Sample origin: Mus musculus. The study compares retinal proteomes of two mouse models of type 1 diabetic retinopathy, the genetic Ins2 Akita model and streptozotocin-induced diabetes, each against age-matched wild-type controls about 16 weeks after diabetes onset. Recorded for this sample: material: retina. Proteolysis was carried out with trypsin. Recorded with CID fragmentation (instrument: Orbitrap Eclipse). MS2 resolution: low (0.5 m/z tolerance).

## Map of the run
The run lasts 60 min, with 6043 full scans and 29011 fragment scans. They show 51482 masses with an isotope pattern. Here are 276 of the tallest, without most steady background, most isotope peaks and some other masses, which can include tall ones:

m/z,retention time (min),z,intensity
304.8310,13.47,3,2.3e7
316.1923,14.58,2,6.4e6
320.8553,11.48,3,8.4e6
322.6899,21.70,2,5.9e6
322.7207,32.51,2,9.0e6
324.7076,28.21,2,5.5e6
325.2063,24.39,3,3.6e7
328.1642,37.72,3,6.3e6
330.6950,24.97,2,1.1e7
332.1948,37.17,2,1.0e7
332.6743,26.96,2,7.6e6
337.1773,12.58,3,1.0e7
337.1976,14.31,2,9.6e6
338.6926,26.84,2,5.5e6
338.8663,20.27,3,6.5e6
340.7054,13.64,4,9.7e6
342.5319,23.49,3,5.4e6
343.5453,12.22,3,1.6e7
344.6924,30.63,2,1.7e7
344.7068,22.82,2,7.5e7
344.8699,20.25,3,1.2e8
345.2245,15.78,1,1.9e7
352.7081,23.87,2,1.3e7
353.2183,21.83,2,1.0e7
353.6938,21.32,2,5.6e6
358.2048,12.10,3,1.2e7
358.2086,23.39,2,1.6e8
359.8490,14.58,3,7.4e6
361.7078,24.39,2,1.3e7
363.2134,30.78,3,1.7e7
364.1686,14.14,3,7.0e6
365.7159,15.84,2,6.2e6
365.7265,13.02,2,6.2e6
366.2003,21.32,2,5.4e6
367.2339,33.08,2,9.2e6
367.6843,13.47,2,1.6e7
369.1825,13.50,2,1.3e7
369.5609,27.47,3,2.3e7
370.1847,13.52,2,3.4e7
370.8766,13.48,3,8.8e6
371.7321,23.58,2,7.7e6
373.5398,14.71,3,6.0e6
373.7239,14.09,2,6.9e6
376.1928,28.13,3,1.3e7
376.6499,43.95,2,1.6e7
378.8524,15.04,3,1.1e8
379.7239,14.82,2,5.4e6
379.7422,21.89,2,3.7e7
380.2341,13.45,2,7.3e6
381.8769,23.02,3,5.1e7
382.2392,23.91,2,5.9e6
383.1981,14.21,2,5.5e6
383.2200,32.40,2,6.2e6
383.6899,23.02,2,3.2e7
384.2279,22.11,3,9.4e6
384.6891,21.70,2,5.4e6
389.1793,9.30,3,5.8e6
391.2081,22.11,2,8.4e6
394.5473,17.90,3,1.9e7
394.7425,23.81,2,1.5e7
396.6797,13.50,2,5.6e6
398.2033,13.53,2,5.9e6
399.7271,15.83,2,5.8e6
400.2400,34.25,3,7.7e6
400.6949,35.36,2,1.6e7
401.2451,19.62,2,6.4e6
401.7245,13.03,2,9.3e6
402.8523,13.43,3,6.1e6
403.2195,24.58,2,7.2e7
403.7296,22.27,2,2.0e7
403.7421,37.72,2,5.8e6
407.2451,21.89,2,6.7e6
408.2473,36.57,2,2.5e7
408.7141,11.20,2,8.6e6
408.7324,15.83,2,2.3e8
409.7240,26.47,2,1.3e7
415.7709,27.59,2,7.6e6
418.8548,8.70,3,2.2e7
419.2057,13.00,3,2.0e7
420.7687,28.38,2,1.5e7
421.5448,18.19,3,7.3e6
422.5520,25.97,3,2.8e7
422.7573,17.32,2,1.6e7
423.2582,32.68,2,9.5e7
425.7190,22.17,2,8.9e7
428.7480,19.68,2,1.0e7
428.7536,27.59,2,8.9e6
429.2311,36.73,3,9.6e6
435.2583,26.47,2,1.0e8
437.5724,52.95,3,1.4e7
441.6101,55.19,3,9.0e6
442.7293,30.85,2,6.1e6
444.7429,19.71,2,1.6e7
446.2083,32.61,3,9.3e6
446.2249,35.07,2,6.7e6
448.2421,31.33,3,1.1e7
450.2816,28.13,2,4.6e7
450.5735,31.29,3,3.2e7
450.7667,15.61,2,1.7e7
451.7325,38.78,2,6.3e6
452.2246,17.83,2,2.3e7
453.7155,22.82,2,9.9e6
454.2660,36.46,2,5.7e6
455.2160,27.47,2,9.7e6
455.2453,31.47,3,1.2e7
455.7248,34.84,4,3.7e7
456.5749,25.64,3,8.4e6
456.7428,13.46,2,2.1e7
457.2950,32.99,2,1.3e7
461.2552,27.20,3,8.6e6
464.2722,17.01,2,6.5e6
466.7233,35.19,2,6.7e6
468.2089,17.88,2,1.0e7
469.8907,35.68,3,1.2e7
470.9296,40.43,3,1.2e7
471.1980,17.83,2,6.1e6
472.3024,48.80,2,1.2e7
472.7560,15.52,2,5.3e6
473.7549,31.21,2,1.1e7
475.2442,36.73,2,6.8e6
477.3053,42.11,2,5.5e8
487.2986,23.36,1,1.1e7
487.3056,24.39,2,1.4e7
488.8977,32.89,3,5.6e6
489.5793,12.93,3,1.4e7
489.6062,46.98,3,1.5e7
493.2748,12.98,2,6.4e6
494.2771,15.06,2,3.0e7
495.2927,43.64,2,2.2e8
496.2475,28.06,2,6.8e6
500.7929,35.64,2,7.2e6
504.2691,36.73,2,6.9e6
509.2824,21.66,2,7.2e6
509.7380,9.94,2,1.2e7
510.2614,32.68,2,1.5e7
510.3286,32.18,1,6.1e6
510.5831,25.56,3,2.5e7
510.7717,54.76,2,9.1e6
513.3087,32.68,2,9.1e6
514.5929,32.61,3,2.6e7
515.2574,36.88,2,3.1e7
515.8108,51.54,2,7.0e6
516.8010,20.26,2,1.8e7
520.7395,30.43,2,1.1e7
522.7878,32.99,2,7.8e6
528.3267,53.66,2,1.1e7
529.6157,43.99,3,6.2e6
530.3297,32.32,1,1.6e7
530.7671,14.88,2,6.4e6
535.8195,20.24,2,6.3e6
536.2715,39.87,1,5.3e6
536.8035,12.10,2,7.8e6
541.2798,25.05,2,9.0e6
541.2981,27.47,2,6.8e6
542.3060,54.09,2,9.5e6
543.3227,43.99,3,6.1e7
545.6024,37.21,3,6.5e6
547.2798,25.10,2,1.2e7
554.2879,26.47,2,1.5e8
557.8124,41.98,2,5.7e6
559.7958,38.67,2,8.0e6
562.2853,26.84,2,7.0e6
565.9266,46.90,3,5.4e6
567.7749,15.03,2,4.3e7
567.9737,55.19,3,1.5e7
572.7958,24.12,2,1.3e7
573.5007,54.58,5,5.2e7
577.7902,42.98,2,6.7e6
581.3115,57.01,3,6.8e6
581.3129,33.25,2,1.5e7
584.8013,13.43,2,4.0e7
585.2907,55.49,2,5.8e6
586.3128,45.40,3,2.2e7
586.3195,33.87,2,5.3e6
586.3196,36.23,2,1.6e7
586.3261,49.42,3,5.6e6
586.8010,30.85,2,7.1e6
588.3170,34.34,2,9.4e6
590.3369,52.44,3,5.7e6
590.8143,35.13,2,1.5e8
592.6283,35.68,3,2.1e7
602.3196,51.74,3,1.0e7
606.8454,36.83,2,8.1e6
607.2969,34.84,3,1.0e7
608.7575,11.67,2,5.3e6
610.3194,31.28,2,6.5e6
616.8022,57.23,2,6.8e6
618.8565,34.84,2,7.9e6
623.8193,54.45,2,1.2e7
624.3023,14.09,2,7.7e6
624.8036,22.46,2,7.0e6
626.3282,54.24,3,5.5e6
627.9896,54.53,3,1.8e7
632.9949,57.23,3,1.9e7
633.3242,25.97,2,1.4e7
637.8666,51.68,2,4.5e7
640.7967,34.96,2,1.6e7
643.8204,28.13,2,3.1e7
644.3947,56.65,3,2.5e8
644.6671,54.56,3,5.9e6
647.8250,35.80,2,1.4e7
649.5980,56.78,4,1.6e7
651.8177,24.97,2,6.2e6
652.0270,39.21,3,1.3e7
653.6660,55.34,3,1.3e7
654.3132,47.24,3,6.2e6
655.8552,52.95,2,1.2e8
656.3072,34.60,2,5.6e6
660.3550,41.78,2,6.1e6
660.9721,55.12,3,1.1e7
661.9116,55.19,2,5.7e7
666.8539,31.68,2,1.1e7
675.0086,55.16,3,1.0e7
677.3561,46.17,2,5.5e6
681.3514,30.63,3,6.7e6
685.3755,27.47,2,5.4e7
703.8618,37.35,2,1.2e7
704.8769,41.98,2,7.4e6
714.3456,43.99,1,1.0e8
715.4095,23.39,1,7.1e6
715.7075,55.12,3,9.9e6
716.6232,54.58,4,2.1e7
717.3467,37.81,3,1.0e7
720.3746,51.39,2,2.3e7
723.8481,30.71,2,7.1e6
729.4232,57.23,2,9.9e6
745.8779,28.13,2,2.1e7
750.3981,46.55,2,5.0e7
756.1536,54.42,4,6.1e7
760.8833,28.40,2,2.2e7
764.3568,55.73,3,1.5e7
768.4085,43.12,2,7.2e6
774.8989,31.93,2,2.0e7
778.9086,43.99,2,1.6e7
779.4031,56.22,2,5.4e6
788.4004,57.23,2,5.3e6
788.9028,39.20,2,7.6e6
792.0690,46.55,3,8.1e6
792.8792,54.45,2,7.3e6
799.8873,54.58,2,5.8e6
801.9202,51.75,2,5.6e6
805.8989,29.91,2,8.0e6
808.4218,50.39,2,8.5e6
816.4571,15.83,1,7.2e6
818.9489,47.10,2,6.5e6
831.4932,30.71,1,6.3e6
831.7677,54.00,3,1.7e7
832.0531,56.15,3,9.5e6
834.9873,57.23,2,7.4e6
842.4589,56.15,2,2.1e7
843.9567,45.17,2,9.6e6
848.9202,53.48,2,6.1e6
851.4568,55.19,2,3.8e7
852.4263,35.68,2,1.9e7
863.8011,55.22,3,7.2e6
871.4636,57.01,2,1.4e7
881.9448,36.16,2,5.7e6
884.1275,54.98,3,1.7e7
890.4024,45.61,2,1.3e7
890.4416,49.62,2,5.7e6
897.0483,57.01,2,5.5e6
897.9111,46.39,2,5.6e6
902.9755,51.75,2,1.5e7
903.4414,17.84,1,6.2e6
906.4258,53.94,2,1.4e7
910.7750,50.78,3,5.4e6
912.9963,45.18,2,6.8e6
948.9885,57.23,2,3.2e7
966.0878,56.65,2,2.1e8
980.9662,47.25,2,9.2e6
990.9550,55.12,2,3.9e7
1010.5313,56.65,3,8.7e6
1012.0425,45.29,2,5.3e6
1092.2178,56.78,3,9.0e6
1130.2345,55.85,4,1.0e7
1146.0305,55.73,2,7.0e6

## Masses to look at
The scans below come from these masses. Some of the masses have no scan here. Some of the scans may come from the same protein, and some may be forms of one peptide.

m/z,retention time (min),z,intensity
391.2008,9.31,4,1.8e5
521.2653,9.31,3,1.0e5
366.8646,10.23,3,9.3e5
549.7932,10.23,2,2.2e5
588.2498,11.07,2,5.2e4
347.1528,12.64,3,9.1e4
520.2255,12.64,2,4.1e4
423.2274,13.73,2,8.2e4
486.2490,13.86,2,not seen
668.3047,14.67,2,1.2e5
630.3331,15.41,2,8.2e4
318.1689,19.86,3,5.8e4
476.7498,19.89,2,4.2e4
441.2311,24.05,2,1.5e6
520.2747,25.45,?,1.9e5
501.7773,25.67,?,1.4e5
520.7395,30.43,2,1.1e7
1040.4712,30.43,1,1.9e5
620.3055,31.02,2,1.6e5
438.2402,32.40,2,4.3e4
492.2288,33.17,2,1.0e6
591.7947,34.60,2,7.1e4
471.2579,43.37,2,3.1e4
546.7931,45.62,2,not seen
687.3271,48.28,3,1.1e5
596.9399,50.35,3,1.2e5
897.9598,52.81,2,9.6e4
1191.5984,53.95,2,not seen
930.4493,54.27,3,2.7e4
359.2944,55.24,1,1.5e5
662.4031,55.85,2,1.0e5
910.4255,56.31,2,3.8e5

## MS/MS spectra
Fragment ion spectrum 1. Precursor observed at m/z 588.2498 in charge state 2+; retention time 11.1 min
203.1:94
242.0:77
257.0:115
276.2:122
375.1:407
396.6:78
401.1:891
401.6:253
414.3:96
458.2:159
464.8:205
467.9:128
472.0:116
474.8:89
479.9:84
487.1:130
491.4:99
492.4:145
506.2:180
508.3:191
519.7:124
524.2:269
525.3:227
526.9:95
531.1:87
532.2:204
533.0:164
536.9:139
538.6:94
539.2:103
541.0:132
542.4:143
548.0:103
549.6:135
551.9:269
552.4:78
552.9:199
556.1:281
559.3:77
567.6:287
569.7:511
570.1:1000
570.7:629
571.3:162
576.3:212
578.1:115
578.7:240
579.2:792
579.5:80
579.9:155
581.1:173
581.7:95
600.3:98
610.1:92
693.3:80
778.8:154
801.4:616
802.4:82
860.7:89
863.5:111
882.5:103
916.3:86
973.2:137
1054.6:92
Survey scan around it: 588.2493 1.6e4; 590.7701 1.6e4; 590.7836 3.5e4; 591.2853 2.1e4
Annotation: y2+ +TR 276.2, y6+ 576.3, y8+ +PQ 801.4, y8++ 401.1, y9+ +D 916.3, b2+ +DS 203.1, b4+ +GD 375.1, b5+ +P 472.0, b6+ +Q 600.3, y6-NH3+ 559.3, b3-H2O+ 242.0, prec-H2O++ 579.2, y8+ isotope 802.4
Candidates:
#1 DSGDPQGDAGTR, 99%
Protein: Nucleoredoxin-like protein 1 (Nxnl1, Q8VC33)

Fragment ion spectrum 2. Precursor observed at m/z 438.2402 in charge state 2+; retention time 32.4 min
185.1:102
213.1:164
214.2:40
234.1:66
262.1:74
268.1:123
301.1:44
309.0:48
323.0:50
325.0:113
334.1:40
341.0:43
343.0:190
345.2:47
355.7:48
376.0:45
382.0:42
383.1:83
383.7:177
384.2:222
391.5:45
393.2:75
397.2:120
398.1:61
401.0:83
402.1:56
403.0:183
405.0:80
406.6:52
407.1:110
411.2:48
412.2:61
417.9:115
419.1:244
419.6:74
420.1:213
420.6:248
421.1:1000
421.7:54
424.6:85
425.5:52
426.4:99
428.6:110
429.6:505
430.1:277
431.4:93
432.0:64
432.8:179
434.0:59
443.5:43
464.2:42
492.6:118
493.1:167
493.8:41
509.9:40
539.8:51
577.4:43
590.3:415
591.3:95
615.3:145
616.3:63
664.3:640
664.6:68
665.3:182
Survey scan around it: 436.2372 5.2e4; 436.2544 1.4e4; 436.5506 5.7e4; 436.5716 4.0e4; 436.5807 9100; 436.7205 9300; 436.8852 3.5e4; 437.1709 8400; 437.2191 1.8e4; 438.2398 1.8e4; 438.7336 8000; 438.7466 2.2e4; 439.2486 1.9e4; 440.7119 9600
Annotation: y4+ 493.1, y5+ +P 590.3, b4+ 383.1, b3-H2O+ 268.1, prec-H2O++ 429.6, y5+ isotope 591.3
Candidates:
#1 VSVPNFGR, 90%
Protein: Gap junction delta-2 protein (Gjd2, O54851)

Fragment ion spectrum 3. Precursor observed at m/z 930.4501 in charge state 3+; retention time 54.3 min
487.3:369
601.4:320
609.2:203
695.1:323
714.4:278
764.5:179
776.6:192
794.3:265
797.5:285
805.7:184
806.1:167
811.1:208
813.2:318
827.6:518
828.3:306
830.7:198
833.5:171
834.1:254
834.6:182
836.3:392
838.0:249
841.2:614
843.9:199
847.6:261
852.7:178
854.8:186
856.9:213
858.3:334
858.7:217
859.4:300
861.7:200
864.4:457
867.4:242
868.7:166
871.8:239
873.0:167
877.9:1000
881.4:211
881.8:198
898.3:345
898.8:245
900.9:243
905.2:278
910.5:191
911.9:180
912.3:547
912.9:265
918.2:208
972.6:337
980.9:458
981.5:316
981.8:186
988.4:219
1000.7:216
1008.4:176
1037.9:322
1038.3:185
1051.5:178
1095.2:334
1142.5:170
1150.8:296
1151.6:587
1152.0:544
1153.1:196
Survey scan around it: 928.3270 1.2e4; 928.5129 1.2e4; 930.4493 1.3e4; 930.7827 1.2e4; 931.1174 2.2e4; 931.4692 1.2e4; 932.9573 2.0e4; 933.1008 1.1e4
Annotation: y5+ 487.3, y7+ +NL 714.4, y8+ +I 827.6, b8+ 858.3, b17++ 980.9, b18++ +I 1037.9
Candidates:
#1 QPNENGMSIQNENFEEVINLPVGSK with an M+2 precursor, 30%
#2 QPNEN(+0.98)GMSIQNENFEEVINLPVGSK with an M+1 precursor, 15%
The extra dalton could be deamidation or an isotope peak.
Protein: Ensconsin (Map7, O88735), if the peptide is right

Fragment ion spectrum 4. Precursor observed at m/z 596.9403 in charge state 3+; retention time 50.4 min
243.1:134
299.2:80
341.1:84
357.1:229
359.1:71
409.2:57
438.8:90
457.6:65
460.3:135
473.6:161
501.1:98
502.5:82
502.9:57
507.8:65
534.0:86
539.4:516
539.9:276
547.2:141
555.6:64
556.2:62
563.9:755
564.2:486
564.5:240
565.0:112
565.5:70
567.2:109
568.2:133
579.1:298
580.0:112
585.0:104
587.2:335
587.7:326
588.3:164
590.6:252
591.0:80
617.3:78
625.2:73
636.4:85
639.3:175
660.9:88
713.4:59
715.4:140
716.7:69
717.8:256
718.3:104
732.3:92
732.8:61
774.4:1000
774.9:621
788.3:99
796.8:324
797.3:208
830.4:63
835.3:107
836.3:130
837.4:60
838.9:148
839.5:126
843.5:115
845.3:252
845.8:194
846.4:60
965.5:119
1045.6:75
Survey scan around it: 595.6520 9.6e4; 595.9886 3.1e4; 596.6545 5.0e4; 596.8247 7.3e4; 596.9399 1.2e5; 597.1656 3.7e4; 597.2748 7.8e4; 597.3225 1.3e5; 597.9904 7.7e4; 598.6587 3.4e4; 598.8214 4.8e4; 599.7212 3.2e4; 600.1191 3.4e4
Annotation: y4+ 460.3, y5++ +H 299.2, y7++ +YW 473.6, y9++ +LD 587.7, y10++ +C 639.3, y11++ +W 732.3, y12++ +E 796.8, y13++ +P 845.3, y13+++ 563.9, b7+ 843.5, prec-H2O+++ 591.0
Candidates:
#1 VPEWCLDYWHPSEK, 99%
Protein: NADH dehydrogenase [ubiquinone] 1 beta subcomplex subunit 9 (Ndufb9, Q9CQJ8)

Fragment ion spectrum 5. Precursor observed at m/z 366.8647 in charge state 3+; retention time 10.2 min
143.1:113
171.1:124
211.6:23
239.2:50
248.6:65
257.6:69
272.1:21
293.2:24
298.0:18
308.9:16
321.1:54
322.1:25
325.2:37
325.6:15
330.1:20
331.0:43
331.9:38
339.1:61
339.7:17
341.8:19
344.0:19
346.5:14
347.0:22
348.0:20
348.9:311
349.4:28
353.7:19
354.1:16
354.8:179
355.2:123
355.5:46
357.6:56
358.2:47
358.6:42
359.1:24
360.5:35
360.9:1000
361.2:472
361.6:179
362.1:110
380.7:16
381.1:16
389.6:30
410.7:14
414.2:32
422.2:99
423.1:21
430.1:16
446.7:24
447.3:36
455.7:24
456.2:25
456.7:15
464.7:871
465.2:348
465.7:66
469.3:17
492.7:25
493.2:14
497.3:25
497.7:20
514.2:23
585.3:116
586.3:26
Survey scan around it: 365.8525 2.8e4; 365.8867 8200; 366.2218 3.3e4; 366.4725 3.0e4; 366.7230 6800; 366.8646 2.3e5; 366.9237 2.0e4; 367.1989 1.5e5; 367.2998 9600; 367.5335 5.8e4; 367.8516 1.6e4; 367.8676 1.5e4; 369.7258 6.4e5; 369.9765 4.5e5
Annotation: y2+ +PR 272.1, y8++ 464.7, b2+ +LG 171.1, a2+ 143.1, y5+ or b6+ 585.3, prec-H2O+++ 360.9
Candidates:
#1 LGLDDALEPR, 85%
Protein: RuvB-like 2 (Ruvbl2, Q9WTM5)

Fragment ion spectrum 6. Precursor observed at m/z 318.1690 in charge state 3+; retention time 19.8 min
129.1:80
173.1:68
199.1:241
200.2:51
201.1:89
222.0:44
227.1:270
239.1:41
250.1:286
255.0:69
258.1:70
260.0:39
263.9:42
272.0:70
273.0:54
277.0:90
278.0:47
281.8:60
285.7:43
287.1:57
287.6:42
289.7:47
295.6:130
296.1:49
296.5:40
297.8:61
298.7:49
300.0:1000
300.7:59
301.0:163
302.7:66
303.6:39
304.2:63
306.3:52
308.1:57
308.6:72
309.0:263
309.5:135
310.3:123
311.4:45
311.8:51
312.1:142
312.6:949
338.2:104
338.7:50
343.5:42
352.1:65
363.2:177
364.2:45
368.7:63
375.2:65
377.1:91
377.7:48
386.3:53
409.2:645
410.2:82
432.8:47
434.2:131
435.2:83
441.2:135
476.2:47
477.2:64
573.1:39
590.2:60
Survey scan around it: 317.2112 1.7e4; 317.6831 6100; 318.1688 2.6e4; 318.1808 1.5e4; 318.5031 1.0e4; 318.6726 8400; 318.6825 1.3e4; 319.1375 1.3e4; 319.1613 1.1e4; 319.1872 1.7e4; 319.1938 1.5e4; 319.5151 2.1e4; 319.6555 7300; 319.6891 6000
Annotation: y2+ +CK 250.1, y3+ +L 363.2, y4+ +N 477.2, y6++ +FE 377.1, y7++ +K 441.2, b4+ 476.2, b5++ +N 295.6, y1-H2O+ 129.1, prec-H2O+++ 312.6, y3+ isotope 364.2
Candidates:
#1 AKFENLCK, 99%
Protein: Heat shock protein HSP 90-beta (Hsp90ab1, P11499)

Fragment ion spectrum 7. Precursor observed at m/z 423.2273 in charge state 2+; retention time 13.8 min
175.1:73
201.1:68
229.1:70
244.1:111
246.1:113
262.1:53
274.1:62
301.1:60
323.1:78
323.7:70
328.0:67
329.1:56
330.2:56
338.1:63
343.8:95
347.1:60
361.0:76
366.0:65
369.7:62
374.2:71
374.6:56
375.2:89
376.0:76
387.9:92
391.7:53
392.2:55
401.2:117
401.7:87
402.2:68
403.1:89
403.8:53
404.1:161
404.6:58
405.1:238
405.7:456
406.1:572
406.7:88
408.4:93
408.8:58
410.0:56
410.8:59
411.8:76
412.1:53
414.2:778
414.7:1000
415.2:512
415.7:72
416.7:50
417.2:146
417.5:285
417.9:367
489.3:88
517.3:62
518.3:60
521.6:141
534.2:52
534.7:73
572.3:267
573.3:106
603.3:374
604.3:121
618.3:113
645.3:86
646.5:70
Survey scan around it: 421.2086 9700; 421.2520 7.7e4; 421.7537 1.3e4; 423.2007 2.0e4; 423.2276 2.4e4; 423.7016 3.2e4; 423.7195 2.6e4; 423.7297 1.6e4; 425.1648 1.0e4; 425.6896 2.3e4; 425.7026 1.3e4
Annotation: y1+ +R 175.1, y3+ +ND 404.1, y4+ +I 517.3, y5+ +Q 645.3, b2+ +VT 201.1, prec-H2O++ 414.7
Candidates:
#1 VTQINDR, 45%
#2 AEQLSAAR, 20%
#3 VTGAENVR, 15%
The evidence is split between these peptides.

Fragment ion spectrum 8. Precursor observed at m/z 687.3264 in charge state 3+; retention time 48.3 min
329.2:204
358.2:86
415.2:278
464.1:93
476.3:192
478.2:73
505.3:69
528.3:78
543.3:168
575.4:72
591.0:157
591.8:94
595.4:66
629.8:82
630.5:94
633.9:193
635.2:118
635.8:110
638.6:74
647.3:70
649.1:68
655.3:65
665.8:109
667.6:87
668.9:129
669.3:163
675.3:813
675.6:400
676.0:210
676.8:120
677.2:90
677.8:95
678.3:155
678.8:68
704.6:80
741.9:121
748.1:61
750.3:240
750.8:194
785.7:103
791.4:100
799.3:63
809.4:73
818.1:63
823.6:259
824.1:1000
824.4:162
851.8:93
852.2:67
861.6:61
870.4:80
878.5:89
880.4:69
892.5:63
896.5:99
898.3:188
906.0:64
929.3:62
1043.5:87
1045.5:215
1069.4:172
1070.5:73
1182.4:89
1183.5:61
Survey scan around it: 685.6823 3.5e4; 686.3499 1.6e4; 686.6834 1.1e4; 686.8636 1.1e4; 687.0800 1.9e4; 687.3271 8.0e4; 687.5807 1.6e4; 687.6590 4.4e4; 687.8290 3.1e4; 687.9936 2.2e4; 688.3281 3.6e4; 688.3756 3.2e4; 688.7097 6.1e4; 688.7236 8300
Annotation: y4+ 358.2, y5+ +G 415.2, y6+ +Q 543.3, y8+ +TF 791.4, y9+ +S 878.5, b9+ 1069.4, b10+ +L 1182.4, b11++ +S 635.2, b14++ +TFQ 823.6, b15++ +G 851.8, b13-H2O++ 750.3, b9+ isotope 1070.5, b10+ isotope 1183.5
Candidates:
#1 LAYENYEADLSTFQGPGGK, 90%
Protein: Isoform 2 of C-terminal-binding protein 2 (Ctbp2, P56546-2)

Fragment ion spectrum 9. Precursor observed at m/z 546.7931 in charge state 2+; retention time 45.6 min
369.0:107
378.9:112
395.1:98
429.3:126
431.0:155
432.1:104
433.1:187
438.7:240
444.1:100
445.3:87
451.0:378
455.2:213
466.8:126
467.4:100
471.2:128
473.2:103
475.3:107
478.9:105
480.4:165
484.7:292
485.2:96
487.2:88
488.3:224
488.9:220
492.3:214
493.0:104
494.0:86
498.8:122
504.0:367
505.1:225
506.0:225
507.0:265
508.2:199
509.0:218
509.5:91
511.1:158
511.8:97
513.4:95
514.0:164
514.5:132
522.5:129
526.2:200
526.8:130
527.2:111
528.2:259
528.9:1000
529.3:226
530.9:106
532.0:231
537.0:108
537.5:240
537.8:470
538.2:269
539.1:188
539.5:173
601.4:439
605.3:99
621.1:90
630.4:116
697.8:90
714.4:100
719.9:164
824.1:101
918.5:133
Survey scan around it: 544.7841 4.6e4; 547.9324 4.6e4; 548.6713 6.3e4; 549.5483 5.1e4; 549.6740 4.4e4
Annotation: y4+ 488.3, y5+ +I 601.4, y6+ +I 714.4, y8+ +CT 918.5, b5+ 492.3, b6+ +I 605.3, y8-H2O++ 451.0, prec-H2O++ 537.8
Candidates:
#1 SSCTIIPLMK, 50%
Protein: Fatty acid synthase (Fasn, P19096), if the peptide is right

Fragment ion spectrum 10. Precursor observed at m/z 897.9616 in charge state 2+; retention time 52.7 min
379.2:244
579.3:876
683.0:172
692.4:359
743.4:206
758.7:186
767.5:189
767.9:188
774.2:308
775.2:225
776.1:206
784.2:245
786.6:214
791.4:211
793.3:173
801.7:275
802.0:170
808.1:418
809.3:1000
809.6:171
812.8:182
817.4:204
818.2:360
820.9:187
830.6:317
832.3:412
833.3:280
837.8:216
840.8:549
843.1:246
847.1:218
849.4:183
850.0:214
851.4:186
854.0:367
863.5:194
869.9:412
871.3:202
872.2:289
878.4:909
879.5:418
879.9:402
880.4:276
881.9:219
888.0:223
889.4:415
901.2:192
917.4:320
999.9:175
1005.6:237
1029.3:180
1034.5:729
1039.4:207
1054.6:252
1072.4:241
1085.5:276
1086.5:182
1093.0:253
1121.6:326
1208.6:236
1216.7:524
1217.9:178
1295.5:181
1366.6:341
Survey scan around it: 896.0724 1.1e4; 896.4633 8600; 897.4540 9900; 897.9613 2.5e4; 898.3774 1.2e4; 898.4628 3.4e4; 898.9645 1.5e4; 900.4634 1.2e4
Annotation: y3+ +CEK 379.2, y5+ +SL 579.3, y6+ +L 692.4, y7+ +V 791.4, y8+ +S 878.4, y10+ +GV 1034.5, y11+ +S 1121.6, y12+ +S 1208.6, y13+ +S 1295.5, y14+ +A 1366.6, b9+ 818.2, b10+ +V 917.4, b13+ +SVL 1216.7, b12-H2O+ 1085.5, y8+ isotope 879.5, b12-H2O+ isotope 1086.5
Candidates:
#1 SLVEASSSGVSVLSLCEK, 99%
Protein: Proliferation-associated protein 2G4 (Pa2g4, P50580)

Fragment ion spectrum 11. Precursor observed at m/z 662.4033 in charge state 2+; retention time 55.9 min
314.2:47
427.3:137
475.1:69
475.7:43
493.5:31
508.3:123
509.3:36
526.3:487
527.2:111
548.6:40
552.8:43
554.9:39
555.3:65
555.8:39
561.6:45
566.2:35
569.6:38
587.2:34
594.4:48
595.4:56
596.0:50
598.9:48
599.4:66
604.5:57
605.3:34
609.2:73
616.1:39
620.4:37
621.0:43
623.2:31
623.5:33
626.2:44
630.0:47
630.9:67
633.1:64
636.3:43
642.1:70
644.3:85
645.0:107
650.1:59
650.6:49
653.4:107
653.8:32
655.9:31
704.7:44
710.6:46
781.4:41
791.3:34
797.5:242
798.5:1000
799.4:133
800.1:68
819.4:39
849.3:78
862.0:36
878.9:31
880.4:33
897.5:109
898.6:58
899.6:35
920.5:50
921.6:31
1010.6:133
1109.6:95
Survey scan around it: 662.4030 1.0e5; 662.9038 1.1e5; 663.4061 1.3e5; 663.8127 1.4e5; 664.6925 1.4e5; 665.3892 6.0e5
Annotation: y4+ 475.1, y7+ +PLL 798.5, y8+ +V 897.5, y9+ +L 1010.6, y10+ +V 1109.6, b3+ +TLV 314.2, b4+ +L 427.3, b5+ +V 526.3, b6+ +P 623.5, b9+ +LLA 920.5, y7-NH3+ 781.4, b5-H2O+ 508.3, a6+ 595.4, prec-H2O++ 653.4, b5+ isotope 527.2, y7+ isotope 799.4, y8+ isotope 898.6, b9+ isotope 921.6
Candidates:
#1 TLVLVPLLANN(+0.98)R, 60%
#2 TLVLVPLLAN(+0.98)NR, 30%
Localization is not certain.
Protein: S-arrestin (Sag, P20443)

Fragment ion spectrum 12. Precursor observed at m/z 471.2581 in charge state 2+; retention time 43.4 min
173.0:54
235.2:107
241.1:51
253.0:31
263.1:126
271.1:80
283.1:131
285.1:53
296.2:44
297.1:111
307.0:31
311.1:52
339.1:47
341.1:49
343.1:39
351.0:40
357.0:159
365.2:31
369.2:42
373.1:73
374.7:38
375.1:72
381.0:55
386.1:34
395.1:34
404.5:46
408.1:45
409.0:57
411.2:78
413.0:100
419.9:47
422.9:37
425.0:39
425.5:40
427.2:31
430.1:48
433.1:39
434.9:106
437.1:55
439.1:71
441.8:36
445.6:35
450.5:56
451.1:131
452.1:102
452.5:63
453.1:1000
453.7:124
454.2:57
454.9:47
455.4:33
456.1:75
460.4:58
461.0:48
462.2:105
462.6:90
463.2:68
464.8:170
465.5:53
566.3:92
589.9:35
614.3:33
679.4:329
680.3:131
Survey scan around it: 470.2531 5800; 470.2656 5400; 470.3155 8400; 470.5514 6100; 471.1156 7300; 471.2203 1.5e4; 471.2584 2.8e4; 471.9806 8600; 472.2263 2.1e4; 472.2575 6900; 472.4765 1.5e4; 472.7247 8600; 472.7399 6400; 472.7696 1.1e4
Annotation: y3+ +YLR 451.1, y4+ +D 566.3, y5+ +L 679.4, b2+ +YV 263.1, a2+ 235.2, prec-H2O++ 462.2, y5+ isotope 680.3
Candidates:
#1 YVLDYLR, 85%
Protein: BTB/POZ domain-containing protein KCTD8 (Kctd8, Q50H33)

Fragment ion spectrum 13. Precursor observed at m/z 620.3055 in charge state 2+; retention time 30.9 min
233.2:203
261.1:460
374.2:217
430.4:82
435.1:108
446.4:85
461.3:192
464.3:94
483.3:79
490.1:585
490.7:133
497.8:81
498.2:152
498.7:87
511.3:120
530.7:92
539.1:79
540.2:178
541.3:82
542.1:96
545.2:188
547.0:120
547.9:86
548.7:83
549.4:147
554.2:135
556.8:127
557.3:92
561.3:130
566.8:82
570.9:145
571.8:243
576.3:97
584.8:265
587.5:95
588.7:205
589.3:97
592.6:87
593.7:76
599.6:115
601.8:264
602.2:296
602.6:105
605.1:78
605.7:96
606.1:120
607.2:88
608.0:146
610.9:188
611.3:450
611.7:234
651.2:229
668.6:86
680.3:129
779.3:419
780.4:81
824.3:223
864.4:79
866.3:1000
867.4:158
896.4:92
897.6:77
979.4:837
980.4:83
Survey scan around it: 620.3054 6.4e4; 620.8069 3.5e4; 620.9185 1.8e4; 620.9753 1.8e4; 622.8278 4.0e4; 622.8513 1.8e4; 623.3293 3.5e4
Annotation: y6+ 651.2, y8+ +GA 779.3, y9+ +S 866.3, y10+ +I 979.4, y10++ 490.1, b2+ +LF 261.1, b3+ +I 374.2, b4+ +S 461.3, b6+ +GA 589.3, b8+ +C(+57.02)D 864.4, a2+ 233.2, prec-H2O++ 611.3, y8+ isotope 780.4, y9+ isotope 867.4, y10+ isotope 980.4
Candidates:
#1 LFISGAC(+57.02)DASAK, 90%
Protein: Guanine nucleotide-binding protein G(I)/G(S)/G(T) subunit beta-3 (Gnb3, Q61011)

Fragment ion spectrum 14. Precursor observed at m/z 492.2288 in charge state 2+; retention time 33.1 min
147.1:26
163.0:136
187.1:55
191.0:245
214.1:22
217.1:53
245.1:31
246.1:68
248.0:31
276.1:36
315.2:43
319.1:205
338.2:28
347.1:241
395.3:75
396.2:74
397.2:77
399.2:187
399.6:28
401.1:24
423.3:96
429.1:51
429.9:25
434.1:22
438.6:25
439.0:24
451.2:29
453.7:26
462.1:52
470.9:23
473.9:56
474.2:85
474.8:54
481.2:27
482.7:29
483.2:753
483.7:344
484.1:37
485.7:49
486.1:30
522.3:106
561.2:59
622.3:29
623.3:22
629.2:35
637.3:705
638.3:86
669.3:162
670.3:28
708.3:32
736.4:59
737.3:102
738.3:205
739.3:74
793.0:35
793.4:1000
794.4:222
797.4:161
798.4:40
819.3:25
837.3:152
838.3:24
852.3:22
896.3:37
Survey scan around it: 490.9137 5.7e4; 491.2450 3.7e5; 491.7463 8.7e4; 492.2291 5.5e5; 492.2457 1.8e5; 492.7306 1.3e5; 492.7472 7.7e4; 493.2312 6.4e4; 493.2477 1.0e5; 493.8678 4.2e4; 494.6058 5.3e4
Annotation: y1+ +K 147.1, y2+ +V 246.1, y4+ +FE 522.3, y5+ +D 637.3, y6+ +V 736.4, y7+ +G 793.4, y7++ 397.2, y8+ +C 896.3, b2+ +SC 191.0, b3+ +G 248.0, b4+ +V 347.1, b5+ +D 462.1, b7+ +FE 738.3, b8+ +V 837.3, b8-H2O+ 819.3, a2+ 163.0, y5++ or a4+ 319.1, prec-H2O++ 483.2, y5+ isotope 638.3, b7+ isotope 739.3, y7+ isotope 794.4, b8+ isotope 838.3
Candidates:
#1 SCGVDFEVK, 99%
Protein: S-arrestin (Sag, P20443)

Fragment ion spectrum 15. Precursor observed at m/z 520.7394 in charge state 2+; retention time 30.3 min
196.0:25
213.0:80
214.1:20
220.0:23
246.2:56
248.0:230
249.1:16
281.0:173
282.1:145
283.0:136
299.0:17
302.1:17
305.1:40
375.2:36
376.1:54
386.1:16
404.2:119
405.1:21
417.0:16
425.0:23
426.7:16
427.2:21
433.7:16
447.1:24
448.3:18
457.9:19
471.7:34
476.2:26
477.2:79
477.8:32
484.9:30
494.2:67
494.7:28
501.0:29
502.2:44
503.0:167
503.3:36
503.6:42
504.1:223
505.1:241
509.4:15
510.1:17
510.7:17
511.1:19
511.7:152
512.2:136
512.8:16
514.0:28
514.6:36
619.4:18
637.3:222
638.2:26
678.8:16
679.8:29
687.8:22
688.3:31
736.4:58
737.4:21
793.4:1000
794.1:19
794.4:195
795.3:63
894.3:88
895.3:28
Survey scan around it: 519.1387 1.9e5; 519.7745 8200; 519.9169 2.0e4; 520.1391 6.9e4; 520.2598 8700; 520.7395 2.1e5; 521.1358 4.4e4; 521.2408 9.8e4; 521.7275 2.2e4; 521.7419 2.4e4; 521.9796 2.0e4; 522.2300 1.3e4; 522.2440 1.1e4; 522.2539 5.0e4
Compared with scan 14, the neutral mass is about 57.02 Da heavier. Recurring here: scan 14's y2+, y5+, y6+ and y7+. Shifted by that mass: that scan's b2+ to 248.0, b3+ to 305.1, b4+ to 404.2, b7+ to 795.3, b8+ to 894.3.
Annotation: y2+ +VK 246.2, y3+ +E 375.2, y5+ +DF 637.3, y6+ +V 736.4, y7+ +G 793.4, y8++ +C(+57.02) 477.2, b2+ +SC(+57.02) 248.0, b3+ +G 305.1, b4+ +V 404.2, b7+ +DFE 795.3, b8+ +V 894.3, a2+ 220.0, prec-H2O++ 511.7, b4+ isotope 405.1, y5+ isotope 638.2, y6+ isotope 737.4, b8+ isotope 895.3
Candidates:
#1 SC(+57.02)GVDFEVK, 99%
Protein: S-arrestin (Sag, P20443)

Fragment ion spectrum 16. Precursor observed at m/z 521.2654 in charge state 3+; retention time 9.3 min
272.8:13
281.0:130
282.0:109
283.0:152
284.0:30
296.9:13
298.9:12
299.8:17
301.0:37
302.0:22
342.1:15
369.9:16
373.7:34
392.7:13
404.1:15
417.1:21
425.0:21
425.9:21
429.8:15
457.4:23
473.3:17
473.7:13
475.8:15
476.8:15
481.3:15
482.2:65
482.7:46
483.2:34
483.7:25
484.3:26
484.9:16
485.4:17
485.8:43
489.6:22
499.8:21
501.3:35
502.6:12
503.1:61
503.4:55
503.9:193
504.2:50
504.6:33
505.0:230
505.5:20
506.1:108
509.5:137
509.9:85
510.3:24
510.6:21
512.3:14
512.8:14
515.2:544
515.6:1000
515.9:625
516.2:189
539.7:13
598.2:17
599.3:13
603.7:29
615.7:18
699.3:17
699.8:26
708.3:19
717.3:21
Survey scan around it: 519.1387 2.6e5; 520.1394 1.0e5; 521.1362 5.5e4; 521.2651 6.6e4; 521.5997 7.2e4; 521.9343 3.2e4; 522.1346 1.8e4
Annotation: y9++ 482.2, prec-H2O+++ 515.6
Candidates:
#1 QNLKDTGENTEGKK, 98%
Protein: S-arrestin (Sag, P20443)

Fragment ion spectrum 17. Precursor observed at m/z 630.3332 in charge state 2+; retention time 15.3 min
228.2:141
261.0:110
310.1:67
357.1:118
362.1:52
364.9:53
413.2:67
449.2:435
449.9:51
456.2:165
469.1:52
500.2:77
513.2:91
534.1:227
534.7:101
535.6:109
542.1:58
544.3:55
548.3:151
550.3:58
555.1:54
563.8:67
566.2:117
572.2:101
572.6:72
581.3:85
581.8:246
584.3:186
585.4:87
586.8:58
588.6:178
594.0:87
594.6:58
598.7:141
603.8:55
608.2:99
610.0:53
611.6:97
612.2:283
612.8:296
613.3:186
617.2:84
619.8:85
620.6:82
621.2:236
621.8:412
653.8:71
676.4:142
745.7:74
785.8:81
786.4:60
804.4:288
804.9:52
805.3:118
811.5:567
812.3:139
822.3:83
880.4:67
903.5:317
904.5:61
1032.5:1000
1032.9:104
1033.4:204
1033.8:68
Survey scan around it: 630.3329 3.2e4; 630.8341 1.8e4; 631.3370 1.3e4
Annotation: y2+ +NK 261.0, y3+ +T 362.1, y4+ +S 449.2, y5+ +V 548.3, y6+ +Q 676.4, y7+ +Q 804.4, y8+ +V 903.5, y9+ +E 1032.5, b2+ +VQ 228.2, b3+ +E 357.1, b4+ +V 456.2, b5+ +Q 584.3, b7+ +QV 811.5, y7-H2O+ 786.4, b5-H2O+ 566.2, b8-H2O+ 880.4, prec-H2O++ 621.8, b5+ isotope 585.4, b7+ isotope 812.3, y8+ isotope 904.5
Candidates:
#1 VQEVQQVSTNK, 99%
Protein: Fatty acid synthase (Fasn, P19096)

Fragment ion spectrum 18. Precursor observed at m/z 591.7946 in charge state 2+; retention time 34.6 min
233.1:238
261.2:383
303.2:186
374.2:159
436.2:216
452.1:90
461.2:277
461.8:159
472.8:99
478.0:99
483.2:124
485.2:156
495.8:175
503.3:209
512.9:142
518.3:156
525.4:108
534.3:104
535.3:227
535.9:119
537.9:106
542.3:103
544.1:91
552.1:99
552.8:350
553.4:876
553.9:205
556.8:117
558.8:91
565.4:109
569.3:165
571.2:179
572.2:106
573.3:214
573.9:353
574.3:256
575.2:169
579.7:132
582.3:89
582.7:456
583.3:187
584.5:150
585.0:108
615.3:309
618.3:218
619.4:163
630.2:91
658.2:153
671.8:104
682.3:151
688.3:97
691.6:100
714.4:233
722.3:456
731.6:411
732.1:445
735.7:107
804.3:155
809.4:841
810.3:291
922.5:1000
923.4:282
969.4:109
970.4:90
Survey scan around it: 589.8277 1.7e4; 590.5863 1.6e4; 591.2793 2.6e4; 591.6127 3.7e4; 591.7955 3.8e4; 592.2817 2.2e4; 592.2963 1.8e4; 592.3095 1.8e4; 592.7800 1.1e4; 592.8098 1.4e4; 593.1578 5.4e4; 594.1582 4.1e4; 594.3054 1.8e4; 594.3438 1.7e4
Against scan 13, this peptide measures about 57.02 Da lighter. The peaks in common include that scan's b2+, b3+ and b4+. Shifted by that mass, divided by the ion's charge: scan 13's y8+ to 722.3, y9+ to 809.4, y10+ to 922.5, y10++ to 461.8.
Annotation: y8+ 722.3, y9+ +S 809.4, y10+ +I 922.5, y10++ 461.8, y11++ +F 535.3, b2+ +LF 261.2, b3+ +I 374.2, b4+ +S 461.2, b5+ +G 518.3, b6-H2O+ 571.2, a2+ 233.1, prec-H2O++ 582.7, y9+ isotope 810.3, y10+ isotope 923.4
Candidates:
#1 LFISGACDASAK, 80%
Protein: Guanine nucleotide-binding protein G(I)/G(S)/G(T) subunit beta-3 (Gnb3, Q61011), if the peptide is right

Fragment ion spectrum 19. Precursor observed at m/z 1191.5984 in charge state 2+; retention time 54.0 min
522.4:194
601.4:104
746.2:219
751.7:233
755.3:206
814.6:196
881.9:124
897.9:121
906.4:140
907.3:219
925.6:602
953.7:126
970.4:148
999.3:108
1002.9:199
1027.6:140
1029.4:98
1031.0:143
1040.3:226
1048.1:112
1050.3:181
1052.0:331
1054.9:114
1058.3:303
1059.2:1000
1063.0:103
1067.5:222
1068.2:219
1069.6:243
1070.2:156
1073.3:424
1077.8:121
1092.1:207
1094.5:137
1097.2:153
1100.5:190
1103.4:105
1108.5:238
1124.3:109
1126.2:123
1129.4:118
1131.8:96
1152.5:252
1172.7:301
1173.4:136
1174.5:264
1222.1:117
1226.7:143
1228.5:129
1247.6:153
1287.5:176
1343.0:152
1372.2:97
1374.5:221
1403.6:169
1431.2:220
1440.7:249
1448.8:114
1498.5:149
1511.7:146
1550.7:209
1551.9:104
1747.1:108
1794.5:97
Annotation: y11+ 1058.3, y12+ +A 1129.4, y16+ 1511.7, b13+ 1152.5, a9+ 746.2, a12+ 1027.6
Candidates:
#1 GSSVAEGVSPSPPTAATSKTPGPGSR, 60%
Protein: Microtubule cross-linking factor 3 (Mtcl3, Q6NZL0), if the peptide is right

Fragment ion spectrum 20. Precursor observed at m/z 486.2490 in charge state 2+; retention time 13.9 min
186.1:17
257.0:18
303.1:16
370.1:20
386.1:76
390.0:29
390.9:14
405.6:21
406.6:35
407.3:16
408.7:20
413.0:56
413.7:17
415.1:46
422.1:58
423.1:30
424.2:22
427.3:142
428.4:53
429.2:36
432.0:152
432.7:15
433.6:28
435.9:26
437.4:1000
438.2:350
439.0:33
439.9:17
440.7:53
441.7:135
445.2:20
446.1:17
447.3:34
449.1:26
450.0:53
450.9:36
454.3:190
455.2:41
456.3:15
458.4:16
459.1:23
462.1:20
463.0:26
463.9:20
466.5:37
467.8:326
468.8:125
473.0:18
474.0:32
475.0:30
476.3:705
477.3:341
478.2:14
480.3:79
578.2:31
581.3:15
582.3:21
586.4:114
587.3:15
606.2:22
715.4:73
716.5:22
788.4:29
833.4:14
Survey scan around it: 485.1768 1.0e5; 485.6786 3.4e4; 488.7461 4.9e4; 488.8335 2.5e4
Annotation: y6+ 586.4, y7+ +E 715.4, b4+ 386.1, y9-H2O++ 441.7, y6+ isotope 587.3, y7+ isotope 716.5
Candidates:
#1 AGQEPSVGAR, 90%
Protein: FLYWCH-type zinc finger-containing protein 1 (Flywch1, Q8CI03)

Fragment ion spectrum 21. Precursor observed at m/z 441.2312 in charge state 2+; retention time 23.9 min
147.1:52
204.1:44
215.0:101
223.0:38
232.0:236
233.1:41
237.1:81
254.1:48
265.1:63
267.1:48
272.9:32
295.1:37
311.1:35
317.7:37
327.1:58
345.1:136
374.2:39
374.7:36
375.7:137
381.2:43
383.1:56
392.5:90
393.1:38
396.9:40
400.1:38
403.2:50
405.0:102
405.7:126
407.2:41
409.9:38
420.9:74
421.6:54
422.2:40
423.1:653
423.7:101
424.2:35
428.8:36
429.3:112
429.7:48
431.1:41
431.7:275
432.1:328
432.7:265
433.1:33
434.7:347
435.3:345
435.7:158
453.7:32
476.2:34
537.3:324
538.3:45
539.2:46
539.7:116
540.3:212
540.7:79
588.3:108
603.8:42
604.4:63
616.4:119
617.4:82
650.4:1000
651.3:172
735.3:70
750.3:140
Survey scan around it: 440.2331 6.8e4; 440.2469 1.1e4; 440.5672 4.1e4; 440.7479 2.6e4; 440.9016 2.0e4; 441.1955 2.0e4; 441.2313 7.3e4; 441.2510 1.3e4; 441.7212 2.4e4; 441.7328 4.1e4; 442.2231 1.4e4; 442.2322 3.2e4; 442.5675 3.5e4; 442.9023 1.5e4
Annotation: y1+ +K 147.1, y4+ +AGV 374.2, y5+ +Y 537.3, y6+ +L 650.4, y7++ +C(+57.02) 405.7, b2+ +AC(+57.02) 232.0, b3+ +L 345.1, b7+ 735.3, b3-H2O+ 327.1, a2+ 204.1, prec-H2O++ 432.1, y5+ isotope 538.3, y6+ isotope 651.3
Candidates:
#1 AC(+57.02)LYAGVK, 75%
Protein: Glutamine synthetase (Glul, P15105), if the peptide is right

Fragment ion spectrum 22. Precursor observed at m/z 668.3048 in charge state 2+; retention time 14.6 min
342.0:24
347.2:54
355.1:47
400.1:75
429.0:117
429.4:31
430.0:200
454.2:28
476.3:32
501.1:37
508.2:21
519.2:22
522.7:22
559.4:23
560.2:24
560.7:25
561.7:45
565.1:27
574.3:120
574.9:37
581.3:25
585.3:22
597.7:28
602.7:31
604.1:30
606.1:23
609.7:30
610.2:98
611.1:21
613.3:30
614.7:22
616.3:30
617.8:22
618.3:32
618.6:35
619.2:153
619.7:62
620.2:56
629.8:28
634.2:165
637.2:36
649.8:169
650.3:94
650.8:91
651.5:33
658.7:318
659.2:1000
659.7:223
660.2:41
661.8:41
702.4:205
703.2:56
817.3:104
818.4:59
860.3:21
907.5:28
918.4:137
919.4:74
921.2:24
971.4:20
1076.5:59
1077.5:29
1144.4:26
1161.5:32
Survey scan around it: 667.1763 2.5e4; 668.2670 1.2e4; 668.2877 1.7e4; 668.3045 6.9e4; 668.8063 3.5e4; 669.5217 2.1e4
Annotation: y3+ +ATR 347.2, y4+ +E 476.3, y6+ +PE 702.4, y7+ +D 817.3, y8+ +T 918.4, y10+ +GT 1076.5, y11++ +A 574.3, b6+ 519.2, b7+ +D 634.2, b9+ +PE 860.3, b12+ +EAT 1161.5, b7-H2O+ 616.3, b10-H2O+ 971.4, prec-H2O++ 659.2, y6+ isotope 703.2, y7+ isotope 818.4, y8+ isotope 919.4, y10+ isotope 1077.5
Candidates:
#1 TSAGTTDPEEATR, 99%
Protein: Ensconsin (Map7, O88735)

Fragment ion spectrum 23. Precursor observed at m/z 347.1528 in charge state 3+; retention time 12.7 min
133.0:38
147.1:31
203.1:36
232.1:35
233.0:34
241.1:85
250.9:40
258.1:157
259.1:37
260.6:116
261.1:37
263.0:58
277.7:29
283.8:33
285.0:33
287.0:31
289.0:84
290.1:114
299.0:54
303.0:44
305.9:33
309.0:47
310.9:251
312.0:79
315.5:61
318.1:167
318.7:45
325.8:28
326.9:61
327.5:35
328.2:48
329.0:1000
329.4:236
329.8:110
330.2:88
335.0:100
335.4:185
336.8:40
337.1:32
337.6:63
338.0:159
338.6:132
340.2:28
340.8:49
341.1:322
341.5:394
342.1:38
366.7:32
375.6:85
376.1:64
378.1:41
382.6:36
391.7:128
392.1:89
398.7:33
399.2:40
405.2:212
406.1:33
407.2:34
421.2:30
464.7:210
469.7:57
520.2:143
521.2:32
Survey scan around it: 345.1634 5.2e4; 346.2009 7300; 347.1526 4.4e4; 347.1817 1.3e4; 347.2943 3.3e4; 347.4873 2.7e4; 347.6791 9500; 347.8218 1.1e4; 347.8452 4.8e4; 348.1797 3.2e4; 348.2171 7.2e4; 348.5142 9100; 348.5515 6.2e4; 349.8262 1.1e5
Annotation: y2+ +DR 290.1, y6++ 391.7, b2+ +TR 258.1, b6++ 375.6, b2-NH3+ 241.1, y4++ or b4++ 260.6, y5++ or b5++ 318.1, y3+ or b3+ 405.2, y4+ or b4+ 520.2, prec-H2O+++ 341.5
Candidates:
#1 TRFDDDDR, 99%
Protein: Lupus La protein homolog (Ssb, P32067)

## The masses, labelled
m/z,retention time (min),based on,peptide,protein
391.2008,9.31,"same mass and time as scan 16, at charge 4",QNLKDTGENTEGKK,Sag
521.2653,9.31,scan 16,QNLKDTGENTEGKK,Sag
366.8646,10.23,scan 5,LGLDDALEPR,Ruvbl2
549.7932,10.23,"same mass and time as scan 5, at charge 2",LGLDDALEPR,Ruvbl2
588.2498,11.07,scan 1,DSGDPQGDAGTR,Nxnl1
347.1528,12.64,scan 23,TRFDDDDR,Ssb
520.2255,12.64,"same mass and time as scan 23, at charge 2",TRFDDDDR,Ssb
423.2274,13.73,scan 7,VTQINDR (only a guess),-
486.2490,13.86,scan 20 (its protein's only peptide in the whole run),AGQEPSVGAR,Flywch1 (rests on one peptide)
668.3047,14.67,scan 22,TSAGTTDPEEATR,Map7
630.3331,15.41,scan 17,VQEVQQVSTNK,Fasn
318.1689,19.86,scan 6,AKFENLCK,Hsp90ab1
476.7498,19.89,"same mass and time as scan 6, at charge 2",AKFENLCK,Hsp90ab1
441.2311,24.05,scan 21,AC(+57.02)LYAGVK (uncertain),"Glul, if the peptide is right"
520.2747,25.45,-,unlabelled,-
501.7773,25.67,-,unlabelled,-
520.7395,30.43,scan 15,SC(+57.02)GVDFEVK,Sag
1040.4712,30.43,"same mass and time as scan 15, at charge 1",SC(+57.02)GVDFEVK,Sag
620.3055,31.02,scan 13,LFISGAC(+57.02)DASAK,Gnb3
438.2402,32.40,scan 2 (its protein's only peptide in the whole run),VSVPNFGR,Gjd2 (rests on one peptide)
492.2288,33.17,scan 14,SCGVDFEVK,Sag
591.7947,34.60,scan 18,LFISGACDASAK (uncertain),"Gnb3, if the peptide is right"
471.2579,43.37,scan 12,YVLDYLR,Kctd8
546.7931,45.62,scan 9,SSCTIIPLMK (uncertain),"Fasn, if the peptide is right"
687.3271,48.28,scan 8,LAYENYEADLSTFQGPGGK,Ctbp2
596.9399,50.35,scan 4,VPEWCLDYWHPSEK,Ndufb9
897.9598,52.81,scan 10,SLVEASSSGVSVLSLCEK,Pa2g4
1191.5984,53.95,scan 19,GSSVAEGVSPSPPTAATSKTPGPGSR (uncertain),"Mtcl3, if the peptide is right"
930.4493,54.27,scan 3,QPNENGMSIQNENFEEVINLPVGSK with an M+2 precursor (only a guess),"Map7, if the peptide is right"
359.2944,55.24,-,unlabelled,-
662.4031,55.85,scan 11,TLVLVPLLANN(+0.98)R (site uncertain),Sag
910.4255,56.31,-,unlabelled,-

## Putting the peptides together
- Scans 11, 14, 15 and 16: 3 peptides of S-arrestin (Sag, P20443). These scans cover residues 143-151, 278-289 and 382-395 of its 403 residues.